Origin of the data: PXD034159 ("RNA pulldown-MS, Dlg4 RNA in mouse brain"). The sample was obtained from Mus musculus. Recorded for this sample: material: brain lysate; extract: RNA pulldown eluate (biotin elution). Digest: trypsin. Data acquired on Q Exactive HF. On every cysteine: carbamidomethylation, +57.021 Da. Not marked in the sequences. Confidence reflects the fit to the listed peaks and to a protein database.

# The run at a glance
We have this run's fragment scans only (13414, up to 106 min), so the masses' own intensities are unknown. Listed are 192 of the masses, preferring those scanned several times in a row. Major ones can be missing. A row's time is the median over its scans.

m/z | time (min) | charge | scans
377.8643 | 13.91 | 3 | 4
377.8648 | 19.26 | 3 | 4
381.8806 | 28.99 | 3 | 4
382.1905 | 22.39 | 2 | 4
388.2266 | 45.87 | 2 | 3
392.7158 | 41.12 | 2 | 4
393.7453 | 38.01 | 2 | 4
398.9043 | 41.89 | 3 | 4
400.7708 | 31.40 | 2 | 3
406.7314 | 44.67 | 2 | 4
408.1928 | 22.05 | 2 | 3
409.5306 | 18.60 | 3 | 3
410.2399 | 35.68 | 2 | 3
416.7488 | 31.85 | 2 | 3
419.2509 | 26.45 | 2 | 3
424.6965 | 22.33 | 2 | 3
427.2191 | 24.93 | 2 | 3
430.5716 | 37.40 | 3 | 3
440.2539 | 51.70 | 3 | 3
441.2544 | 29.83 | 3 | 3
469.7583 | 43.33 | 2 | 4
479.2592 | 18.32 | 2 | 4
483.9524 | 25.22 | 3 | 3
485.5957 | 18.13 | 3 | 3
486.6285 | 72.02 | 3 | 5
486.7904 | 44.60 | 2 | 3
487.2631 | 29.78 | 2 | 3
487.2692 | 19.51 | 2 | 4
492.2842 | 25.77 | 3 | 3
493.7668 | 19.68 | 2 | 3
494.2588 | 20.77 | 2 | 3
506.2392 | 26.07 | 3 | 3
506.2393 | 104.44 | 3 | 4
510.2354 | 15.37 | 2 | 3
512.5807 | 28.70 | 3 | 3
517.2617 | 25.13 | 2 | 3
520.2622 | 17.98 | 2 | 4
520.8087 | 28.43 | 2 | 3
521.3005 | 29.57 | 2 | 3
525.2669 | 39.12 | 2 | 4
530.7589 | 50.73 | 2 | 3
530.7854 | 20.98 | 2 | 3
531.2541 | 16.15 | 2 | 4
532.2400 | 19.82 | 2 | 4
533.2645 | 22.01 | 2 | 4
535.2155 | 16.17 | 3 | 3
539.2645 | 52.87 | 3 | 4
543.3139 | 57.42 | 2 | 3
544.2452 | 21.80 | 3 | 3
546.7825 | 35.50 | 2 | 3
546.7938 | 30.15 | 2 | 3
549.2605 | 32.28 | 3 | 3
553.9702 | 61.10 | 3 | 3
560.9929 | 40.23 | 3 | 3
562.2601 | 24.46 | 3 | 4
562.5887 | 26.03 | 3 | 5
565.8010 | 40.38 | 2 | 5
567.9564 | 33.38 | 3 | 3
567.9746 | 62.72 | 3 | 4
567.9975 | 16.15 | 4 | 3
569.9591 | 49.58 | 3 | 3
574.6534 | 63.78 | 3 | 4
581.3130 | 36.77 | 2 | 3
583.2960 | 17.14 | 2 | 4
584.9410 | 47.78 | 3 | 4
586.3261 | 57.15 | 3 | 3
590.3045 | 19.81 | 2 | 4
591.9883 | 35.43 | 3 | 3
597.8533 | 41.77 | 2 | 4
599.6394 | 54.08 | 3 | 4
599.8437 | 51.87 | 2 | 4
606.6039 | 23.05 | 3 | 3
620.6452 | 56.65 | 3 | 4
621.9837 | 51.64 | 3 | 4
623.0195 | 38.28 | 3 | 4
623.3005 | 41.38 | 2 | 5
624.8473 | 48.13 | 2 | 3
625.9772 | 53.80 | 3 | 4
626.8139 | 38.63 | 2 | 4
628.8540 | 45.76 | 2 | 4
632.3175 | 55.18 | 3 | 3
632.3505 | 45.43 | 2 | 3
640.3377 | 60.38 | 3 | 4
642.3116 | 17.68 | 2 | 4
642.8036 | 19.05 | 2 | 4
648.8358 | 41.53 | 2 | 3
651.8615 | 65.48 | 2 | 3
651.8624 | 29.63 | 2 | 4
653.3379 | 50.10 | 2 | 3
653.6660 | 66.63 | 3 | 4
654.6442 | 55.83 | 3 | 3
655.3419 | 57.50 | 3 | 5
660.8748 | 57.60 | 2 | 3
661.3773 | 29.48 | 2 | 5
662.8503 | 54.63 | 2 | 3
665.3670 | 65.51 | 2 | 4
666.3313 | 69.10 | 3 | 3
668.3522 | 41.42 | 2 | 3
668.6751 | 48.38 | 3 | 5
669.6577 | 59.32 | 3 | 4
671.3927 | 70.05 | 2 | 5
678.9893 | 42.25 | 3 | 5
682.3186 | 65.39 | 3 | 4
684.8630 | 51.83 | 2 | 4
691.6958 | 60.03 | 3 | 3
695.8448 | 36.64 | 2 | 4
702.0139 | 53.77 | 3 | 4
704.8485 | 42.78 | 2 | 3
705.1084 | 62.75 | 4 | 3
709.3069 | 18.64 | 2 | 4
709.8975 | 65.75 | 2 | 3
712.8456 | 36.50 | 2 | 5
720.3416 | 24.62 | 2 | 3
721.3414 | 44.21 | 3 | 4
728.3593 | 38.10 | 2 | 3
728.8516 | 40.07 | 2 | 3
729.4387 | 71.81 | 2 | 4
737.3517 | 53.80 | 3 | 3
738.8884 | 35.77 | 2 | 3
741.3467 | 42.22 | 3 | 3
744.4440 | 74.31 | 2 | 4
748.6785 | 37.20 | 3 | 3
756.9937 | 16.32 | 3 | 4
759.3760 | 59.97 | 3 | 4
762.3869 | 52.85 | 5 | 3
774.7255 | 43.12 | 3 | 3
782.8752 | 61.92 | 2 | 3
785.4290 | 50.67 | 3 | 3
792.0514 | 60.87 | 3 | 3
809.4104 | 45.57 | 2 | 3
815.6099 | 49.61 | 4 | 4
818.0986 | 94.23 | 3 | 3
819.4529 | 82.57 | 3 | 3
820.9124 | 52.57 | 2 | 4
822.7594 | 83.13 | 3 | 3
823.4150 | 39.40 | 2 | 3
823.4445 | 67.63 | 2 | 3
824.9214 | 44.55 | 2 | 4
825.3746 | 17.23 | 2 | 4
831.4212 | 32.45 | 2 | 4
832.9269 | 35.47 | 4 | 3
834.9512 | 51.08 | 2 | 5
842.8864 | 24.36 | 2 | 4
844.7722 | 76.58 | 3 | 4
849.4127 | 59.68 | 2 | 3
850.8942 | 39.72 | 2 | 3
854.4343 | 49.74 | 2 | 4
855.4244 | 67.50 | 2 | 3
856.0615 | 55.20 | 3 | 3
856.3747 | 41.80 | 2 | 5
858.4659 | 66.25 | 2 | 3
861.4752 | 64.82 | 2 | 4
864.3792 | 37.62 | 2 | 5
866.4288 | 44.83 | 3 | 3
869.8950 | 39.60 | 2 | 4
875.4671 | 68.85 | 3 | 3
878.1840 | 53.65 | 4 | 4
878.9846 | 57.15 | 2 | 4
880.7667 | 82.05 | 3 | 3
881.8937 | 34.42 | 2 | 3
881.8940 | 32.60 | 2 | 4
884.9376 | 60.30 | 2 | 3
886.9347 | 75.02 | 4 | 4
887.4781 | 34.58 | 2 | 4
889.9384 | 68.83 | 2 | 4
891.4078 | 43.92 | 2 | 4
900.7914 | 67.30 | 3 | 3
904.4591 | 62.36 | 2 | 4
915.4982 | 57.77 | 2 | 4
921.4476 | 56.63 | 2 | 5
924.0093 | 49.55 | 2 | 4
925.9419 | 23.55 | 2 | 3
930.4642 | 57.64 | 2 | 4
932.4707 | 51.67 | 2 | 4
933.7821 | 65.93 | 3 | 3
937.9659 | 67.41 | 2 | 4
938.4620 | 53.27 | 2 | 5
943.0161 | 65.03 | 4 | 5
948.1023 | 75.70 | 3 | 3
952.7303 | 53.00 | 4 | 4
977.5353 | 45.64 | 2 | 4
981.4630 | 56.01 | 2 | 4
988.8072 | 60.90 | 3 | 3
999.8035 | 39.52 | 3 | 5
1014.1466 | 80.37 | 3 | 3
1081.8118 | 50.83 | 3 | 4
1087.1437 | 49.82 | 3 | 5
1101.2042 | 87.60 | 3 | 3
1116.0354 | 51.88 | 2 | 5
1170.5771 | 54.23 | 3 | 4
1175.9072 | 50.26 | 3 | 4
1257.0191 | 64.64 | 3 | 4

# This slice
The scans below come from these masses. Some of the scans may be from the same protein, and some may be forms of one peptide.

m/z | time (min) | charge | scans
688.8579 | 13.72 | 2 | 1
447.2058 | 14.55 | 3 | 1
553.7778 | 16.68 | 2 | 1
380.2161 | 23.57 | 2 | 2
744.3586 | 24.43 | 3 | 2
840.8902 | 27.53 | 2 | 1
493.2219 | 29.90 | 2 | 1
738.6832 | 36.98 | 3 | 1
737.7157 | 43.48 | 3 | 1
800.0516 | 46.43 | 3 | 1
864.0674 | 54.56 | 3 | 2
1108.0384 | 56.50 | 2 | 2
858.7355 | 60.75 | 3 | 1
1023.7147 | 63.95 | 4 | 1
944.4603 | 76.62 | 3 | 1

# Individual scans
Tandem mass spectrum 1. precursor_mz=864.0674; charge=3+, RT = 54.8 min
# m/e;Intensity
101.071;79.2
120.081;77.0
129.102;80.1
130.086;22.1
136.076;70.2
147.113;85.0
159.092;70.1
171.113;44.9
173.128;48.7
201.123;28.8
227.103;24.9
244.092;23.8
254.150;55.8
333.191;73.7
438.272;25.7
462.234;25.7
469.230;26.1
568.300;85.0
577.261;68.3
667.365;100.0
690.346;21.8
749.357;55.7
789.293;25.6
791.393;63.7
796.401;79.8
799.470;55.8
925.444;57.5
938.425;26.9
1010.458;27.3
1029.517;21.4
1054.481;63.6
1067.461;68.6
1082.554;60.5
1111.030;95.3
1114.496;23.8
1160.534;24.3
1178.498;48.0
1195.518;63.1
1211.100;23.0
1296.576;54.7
Labelled peaks: 101.07 [immonium Q], 129.10 [y1-H2O], 130.09 [y1-NH3], 147.11 [y1], 159.09 [immonium W], 227.10 [internal-PE], 244.09 [internal-EN], 333.19 [y2], 462.23 [y3], 469.23 [internal-PELE], 568.30 [b5], 577.26 [y4], 667.37 [b6], 690.35 [y5], 791.39 [y6], 796.40 [b7], 925.44 [b8], 938.43 [y7], 1054.48 [b9], 1067.46 [y8], 1178.50 [y9-NH3], 1195.52 [y9], 1296.58 [b11]
Call: VPELEVEEENQVQEM(ox)TLDEWK, 0.98

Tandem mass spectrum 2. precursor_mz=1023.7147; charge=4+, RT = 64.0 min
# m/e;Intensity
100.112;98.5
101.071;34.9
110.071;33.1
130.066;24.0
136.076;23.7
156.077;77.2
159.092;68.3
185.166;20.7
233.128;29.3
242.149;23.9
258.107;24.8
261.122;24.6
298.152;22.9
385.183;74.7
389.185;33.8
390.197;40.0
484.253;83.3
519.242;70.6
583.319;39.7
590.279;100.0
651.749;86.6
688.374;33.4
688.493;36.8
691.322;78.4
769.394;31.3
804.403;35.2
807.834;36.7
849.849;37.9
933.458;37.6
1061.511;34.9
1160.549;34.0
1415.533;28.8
Labelled peaks: 101.07 [immonium Q], 110.07 [immonium H], 130.07 [y2-NH3++], 242.15 [internal-LQ], 258.11 [internal-QE], 385.18 [internal-QQQ], 390.20 [y3], 519.24 [y4], 590.28 [y5], 651.75 [b11++], 691.32 [y6], 804.40 [y7], 807.83 [b14++], 849.85 [b15-NH3++], 933.46 [y8], 1061.51 [y9]
Call: M(ox)EENQHSTAEELQATLQELSDQQQM(ox)VQELTAENEK, 0.90

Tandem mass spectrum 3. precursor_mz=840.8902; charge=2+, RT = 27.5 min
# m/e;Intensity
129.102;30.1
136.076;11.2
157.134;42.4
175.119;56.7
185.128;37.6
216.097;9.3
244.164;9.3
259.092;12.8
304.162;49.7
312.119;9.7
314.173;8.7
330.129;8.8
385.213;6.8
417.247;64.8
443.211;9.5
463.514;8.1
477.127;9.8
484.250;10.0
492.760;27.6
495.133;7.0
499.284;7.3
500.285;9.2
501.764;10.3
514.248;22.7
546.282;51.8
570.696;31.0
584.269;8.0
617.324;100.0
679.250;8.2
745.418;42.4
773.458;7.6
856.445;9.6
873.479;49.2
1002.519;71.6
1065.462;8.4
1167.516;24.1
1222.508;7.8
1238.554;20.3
Labelled peaks: nothing assigned
Call: none found

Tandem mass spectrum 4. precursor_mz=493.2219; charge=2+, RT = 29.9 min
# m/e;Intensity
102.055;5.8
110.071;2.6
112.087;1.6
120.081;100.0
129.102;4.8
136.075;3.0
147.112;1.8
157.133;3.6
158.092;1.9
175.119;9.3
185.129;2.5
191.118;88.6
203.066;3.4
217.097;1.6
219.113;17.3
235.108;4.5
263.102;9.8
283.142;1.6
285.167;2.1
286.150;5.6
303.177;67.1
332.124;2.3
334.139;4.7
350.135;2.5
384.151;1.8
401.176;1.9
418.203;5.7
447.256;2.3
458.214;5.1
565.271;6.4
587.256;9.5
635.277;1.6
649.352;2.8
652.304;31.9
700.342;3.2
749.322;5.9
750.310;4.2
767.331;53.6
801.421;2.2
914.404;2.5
Labelled peaks: 112.09 [immonium R-NH3], 120.08 [immonium F], 158.09 [y1-NH3], 175.12 [y1], 191.12 [a2], 203.07 [internal-DS], 217.10 [internal-SF-H2O], 219.11 [b2], 235.11 [internal-SF], 263.10 [internal-FD], 283.14 [y4++], 285.17 [y2-H2O], 286.15 [y2-NH3], 303.18 [y2], 332.12 [internal-FDS-H2O], 334.14 [b3], 350.14 [internal-FDS], 401.18 [y3-NH3], 418.20 [y3], 565.27 [y4], 635.28 [y5-NH3], 652.30 [y5], 749.32 [y6-H2O], 750.31 [y6-NH3], 767.33 [y6], 914.40 [y7]
Call: AFDSFDQR, 0.99

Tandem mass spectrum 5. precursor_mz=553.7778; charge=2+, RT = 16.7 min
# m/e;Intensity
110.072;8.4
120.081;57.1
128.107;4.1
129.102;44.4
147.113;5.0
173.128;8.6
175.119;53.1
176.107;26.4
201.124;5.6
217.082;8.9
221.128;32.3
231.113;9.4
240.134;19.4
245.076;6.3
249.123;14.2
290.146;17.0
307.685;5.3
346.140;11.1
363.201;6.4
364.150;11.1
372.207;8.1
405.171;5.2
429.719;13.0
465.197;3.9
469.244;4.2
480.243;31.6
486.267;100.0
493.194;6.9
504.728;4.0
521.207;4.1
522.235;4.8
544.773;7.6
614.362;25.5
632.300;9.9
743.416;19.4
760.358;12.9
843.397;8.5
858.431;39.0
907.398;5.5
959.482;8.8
Labelled peaks: 120.08 [immonium F], 175.12 [y1], 217.08 [internal-TD], 221.13 [a2], 231.11 [b2-H2O], 245.08 [internal-DE], 249.12 [b2], 290.15 [y2], 307.69 [y5++], 346.14 [b3-H2O], 363.20 [y6-H2O++], 364.15 [b3], 372.21 [y6++], 429.72 [y7++], 465.20 [a4], 469.24 [y4-NH3], 480.24 [y8++], 486.27 [y4], 493.19 [b4], 544.77 [precursor-H2O++], 614.36 [y5], 858.43 [y7], 959.48 [y8]
Call: FTDEKPVDR, 0.99

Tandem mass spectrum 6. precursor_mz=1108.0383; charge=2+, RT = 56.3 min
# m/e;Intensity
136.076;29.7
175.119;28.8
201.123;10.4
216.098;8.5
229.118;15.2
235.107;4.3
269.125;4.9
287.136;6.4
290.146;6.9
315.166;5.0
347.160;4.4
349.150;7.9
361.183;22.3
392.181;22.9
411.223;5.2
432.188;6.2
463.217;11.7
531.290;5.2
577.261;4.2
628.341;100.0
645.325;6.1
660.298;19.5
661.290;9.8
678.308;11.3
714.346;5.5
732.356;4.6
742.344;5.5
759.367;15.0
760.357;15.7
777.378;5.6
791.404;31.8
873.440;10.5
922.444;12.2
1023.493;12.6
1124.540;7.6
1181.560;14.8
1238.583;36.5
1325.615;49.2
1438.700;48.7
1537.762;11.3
Labelled peaks: 136.08 [immonium Y], 175.12 [y1], 201.12 [a2], 216.10 [internal-NT], 229.12 [b2], 235.11 [internal-YA], 269.13 [internal-ANT-H2O], 287.14 [internal-ANT], 290.15 [y2], 315.17 [internal-NTV], 349.15 [internal-YAN], 361.18 [y3], 392.18 [b3], 463.22 [b4], 531.29 [y5], 577.26 [b5], 628.34 [y6], 660.30 [b6-H2O], 678.31 [b6], 759.37 [b7-H2O], 760.36 [b7-NH3], 777.38 [b7], 791.40 [y7], 873.44 [b8-NH3], 922.44 [y8], 1023.49 [y9], 1124.54 [y10], 1181.56 [y11], 1238.58 [y12], 1325.62 [y13], 1438.70 [y14], 1537.76 [y15]
Call: DLYANTVLSGGTTMYPGIADR, 0.50; else DLYANTVLSGGTTMYPGLADR, 0.50
These differ only by I and L, which have the same mass.

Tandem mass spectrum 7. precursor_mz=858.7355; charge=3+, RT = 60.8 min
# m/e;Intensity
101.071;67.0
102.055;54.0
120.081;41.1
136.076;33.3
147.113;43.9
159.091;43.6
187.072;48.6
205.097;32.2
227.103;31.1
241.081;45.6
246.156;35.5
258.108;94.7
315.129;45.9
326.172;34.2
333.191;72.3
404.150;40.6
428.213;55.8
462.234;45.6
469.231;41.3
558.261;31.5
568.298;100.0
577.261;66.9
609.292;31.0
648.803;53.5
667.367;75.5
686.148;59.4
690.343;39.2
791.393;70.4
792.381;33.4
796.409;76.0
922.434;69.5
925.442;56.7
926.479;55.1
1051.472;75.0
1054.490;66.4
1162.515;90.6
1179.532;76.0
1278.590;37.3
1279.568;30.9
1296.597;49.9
Relative to scan 1, this peptide measures about 16.00 Da lighter. The peaks in common include that scan's b9, b11, y1, y2, y3, y4, y5 and y6. Moved by the same mass: scan 1's y7 to 922.43, y8 to 1051.47, y9 to 1179.53.
Labelled peaks: 101.07 [immonium Q], 102.06 [immonium E], 147.11 [y1], 159.09 [immonium W], 227.10 [internal-PE], 258.11 [internal-QE], 326.17 [b3], 333.19 [y2], 462.23 [y3], 469.23 [internal-PELE], 568.30 [b5], 577.26 [y4], 667.37 [b6], 690.34 [y5], 791.39 [y6], 796.41 [b7], 922.43 [y7], 925.44 [b8], 1051.47 [y8], 1054.49 [b9], 1162.52 [y9-NH3], 1179.53 [y9], 1278.59 [y10], 1279.57 [b11-NH3], 1296.60 [b11]
Call: VPELEVEEENQVQEMTLDEWK, 0.95

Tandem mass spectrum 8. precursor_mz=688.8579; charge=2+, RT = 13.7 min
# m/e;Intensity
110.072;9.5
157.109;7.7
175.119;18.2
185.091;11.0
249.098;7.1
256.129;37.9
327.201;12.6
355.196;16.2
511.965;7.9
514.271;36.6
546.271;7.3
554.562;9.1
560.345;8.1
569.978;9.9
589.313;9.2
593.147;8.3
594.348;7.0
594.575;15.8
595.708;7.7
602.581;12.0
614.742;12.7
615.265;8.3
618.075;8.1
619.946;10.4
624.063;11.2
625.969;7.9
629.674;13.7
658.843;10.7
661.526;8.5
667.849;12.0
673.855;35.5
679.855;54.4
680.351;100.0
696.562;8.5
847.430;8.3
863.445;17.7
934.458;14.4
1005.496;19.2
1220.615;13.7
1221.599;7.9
Labelled peaks: 110.07 [immonium H], 157.11 [y1-H2O], 175.12 [y1], 185.09 [b2], 256.13 [b3], 327.20 [a4], 355.20 [b4], 514.27 [y6], 679.86 [precursor-H2O++], 680.35 [precursor-NH3++], 847.43 [y9-NH3], 863.45 [b9], 934.46 [y10-NH3], 1005.50 [y11-NH3]
Call: SPAVASGHRPGAGGR, 0.90

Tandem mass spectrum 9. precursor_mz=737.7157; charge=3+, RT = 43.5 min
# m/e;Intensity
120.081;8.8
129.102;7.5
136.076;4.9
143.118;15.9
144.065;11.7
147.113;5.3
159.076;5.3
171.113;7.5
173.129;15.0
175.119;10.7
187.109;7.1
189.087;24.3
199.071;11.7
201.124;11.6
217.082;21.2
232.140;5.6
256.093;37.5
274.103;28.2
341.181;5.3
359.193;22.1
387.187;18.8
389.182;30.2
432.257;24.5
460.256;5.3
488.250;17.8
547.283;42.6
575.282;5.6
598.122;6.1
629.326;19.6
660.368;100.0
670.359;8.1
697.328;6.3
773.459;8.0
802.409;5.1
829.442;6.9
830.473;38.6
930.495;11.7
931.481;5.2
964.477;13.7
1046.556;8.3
Labelled peaks: nothing assigned
Call: no peptide assigned

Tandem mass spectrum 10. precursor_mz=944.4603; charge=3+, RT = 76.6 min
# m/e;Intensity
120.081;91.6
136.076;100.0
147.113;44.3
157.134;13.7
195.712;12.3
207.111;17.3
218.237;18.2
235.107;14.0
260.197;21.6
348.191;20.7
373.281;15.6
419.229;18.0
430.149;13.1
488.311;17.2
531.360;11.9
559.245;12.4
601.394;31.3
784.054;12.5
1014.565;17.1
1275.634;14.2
Labelled peaks: 120.08 [immonium F], 136.08 [immonium Y], 147.11 [y1], 157.13 [a2], 207.11 [internal-YA-CO], 235.11 [internal-YA], 260.20 [y2], 348.19 [b3], 373.28 [y3], 419.23 [b4], 488.31 [y4], 601.39 [y5]
Call: ALYAYDAQDTDELSFNANDIIDIIK, 0.90

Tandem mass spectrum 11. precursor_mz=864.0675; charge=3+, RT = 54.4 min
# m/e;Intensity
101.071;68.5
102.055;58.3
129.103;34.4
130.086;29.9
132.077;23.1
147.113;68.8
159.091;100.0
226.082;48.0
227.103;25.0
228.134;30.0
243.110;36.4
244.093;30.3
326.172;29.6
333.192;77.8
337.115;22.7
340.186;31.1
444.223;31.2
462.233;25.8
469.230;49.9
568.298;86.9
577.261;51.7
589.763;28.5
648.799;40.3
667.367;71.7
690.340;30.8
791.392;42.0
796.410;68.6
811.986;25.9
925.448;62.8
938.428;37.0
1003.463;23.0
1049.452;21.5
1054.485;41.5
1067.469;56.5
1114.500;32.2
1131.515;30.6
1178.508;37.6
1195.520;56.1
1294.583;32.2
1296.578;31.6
The same precursor as scan 1 and at about the same time. Recurring here: that scan's y2, y3, y4, y5, y6, y7, y8 and y9.
Labelled peaks: 101.07 [immonium Q], 102.06 [immonium E], 129.10 [y1-H2O], 130.09 [y1-NH3], 147.11 [y1], 159.09 [immonium W], 226.08 [internal-EN-H2O], 227.10 [internal-PE], 228.13 [internal-QV], 243.11 [internal-NQ], 244.09 [internal-EN], 326.17 [b3], 333.19 [y2], 340.19 [internal-PEL], 444.22 [y3-H2O], 462.23 [y3], 469.23 [internal-PELE], 568.30 [b5], 577.26 [y4], 589.76 [y9-NH3++], 667.37 [b6], 690.34 [y5], 791.39 [y6], 796.41 [b7], 925.45 [b8], 938.43 [y7], 1049.45 [y8-H2O], 1054.49 [b9], 1067.47 [y8], 1178.51 [y9-NH3], 1195.52 [y9], 1294.58 [y10], 1296.58 [b11]
Call: VPELEVEEENQVQEM(ox)TLDEWK, 0.98

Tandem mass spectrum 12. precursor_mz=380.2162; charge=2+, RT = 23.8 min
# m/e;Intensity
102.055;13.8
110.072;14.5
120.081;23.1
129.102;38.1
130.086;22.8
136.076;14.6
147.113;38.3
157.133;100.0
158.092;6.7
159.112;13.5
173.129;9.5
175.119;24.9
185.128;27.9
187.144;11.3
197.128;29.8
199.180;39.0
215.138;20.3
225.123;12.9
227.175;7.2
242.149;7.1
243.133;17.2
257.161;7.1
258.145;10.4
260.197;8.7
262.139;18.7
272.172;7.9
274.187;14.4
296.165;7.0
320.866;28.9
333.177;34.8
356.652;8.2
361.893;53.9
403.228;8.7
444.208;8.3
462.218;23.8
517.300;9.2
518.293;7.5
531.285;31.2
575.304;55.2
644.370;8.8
Labelled peaks: 102.06 [immonium E], 129.10 [y1-H2O], 130.09 [y1-NH3], 147.11 [y1], 157.13 [a2], 185.13 [b2], 262.14 [y2], 333.18 [y3], 444.21 [y4-H2O], 462.22 [y4], 575.30 [y5]
Call: ALLEADK, 0.99

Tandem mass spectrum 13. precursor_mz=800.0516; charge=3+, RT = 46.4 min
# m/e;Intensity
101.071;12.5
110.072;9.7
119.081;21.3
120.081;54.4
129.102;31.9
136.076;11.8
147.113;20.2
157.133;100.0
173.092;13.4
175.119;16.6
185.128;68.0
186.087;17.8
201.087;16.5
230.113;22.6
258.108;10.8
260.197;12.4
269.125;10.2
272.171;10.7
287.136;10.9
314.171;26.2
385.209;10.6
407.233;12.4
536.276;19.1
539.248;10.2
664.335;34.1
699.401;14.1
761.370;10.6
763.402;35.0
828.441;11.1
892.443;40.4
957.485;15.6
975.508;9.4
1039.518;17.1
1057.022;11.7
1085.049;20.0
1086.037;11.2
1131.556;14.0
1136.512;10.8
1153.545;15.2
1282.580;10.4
Labelled peaks: 101.07 [immonium Q], 120.08 [immonium F], 129.10 [y1-H2O], 147.11 [y1], 157.13 [a2], 173.09 [internal-TA], 185.13 [b2], 186.09 [internal-GQ], 201.09 [internal-EA], 230.11 [internal-QT], 258.11 [internal-QE], 260.20 [y2], 269.13 [internal-GQT-H2O], 287.14 [internal-GQT], 314.17 [b3], 385.21 [b4], 407.23 [y3], 536.28 [y4], 664.34 [y5], 699.40 [y6-CH4SO], 763.40 [y6], 828.44 [y7-CH4SO], 892.44 [y7], 975.51 [y8-CH4SO], 1039.52 [y8]
Call: AIEASSTVGQTAENFEVQEM(ox)LK, 0.99

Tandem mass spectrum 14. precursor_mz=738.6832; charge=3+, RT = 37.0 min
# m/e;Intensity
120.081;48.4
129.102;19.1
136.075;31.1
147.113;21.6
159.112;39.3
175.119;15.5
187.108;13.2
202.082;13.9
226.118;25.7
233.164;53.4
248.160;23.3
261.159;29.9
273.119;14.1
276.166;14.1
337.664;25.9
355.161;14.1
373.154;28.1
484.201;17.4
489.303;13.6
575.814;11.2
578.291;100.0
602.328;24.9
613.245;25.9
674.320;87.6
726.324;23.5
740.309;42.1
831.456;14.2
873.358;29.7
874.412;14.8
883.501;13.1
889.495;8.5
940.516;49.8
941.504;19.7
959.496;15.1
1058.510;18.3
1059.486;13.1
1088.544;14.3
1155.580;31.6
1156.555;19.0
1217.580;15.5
Labelled peaks: 159.11 [a2], 175.12 [y1], 187.11 [b2], 337.66 [y6++], 355.16 [internal-PQE], 484.20 [internal-PQEE], 578.29 [y11++], 613.25 [internal-PQEEE], 674.32 [y6], 1155.58 [y11]
Call: SVPQEEEIM(ox)PPSSLPSNNSR, 0.90

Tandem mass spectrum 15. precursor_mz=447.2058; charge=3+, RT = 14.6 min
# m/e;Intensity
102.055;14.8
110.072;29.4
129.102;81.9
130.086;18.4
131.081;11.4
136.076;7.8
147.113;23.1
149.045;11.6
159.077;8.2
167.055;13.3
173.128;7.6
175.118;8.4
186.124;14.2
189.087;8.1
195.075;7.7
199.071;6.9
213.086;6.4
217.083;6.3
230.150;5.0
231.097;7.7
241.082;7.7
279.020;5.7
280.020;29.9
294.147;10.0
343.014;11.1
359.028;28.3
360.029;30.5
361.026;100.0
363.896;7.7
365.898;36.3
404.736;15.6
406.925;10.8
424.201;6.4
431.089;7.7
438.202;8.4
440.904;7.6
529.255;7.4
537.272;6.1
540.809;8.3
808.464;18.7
Labelled peaks: 102.06 [immonium E], 129.10 [y1-H2O], 130.09 [y1-NH3], 131.08 [a2], 147.11 [y1], 159.08 [b2], 230.15 [y2-CH4SO], 294.15 [y2], 537.27 [y4]
Call: ASESDAEIKDM(ox)K, 0.90

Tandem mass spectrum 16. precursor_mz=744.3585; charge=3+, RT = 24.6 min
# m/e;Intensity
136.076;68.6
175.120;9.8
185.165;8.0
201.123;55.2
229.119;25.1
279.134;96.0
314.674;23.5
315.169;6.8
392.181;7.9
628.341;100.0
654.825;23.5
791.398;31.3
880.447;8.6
Labelled peaks: 136.08 [immonium Y], 175.12 [y1], 201.12 [a2], 229.12 [b2], 314.67 [y6++], 392.18 [b3], 628.34 [y6], 791.40 [y7]
Call: DLYANTVLSGGTTM(ox)YPGIADR, 0.45; else DLYANTVLSGGTTM(ox)YPGLADR, 0.45
These differ only by I and L, which have the same mass.

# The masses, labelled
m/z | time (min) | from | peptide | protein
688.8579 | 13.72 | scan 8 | SPAVASGHRPGAGGR | Habp4
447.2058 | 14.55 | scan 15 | ASESDAEIKDM(ox)K | Specc1
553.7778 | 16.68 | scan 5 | FTDEKPVDR | Habp4
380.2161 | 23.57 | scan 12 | ALLEADK | Specc1
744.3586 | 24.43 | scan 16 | DLYANTVLSGGTTM(ox)YPGIADR (I or L uncertain) | Actg1 (or a close relative)
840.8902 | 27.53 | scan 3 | unlabelled | -
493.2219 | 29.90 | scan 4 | AFDSFDQR | Habp4
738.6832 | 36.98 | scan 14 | SVPQEEEIM(ox)PPSSLPSNNSR | Fmr1
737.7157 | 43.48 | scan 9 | unlabelled | -
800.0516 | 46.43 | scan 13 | AIEASSTVGQTAENFEVQEM(ox)LK | Specc1
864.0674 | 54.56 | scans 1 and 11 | VPELEVEEENQVQEM(ox)TLDEWK | Habp4
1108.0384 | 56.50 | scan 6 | DLYANTVLSGGTTMYPGIADR (I or L uncertain) | Actg1 (or a close relative)
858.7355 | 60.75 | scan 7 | VPELEVEEENQVQEMTLDEWK | Habp4
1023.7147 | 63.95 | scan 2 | M(ox)EENQHSTAEELQATLQELSDQQQM(ox)VQELTAENEK | Specc1
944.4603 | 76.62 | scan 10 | ALYAYDAQDTDELSFNANDIIDIIK | Myo1e

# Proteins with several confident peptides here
- Scans 1, 4, 5, 7, 8 and 11: 4 peptides of Intracellular hyaluronan-binding protein 4 (Habp4, Q9JKS5). These scans cover residues 74-88, 166-174, 203-210 and 275-295 of its 411 residues.
- Scans 2, 12, 13 and 15: 4 peptides of Cytospin-B (Specc1, Q5SXY1). These scans cover residues 379-413, 555-561, 564-585 and 651-662 of its 1067 residues.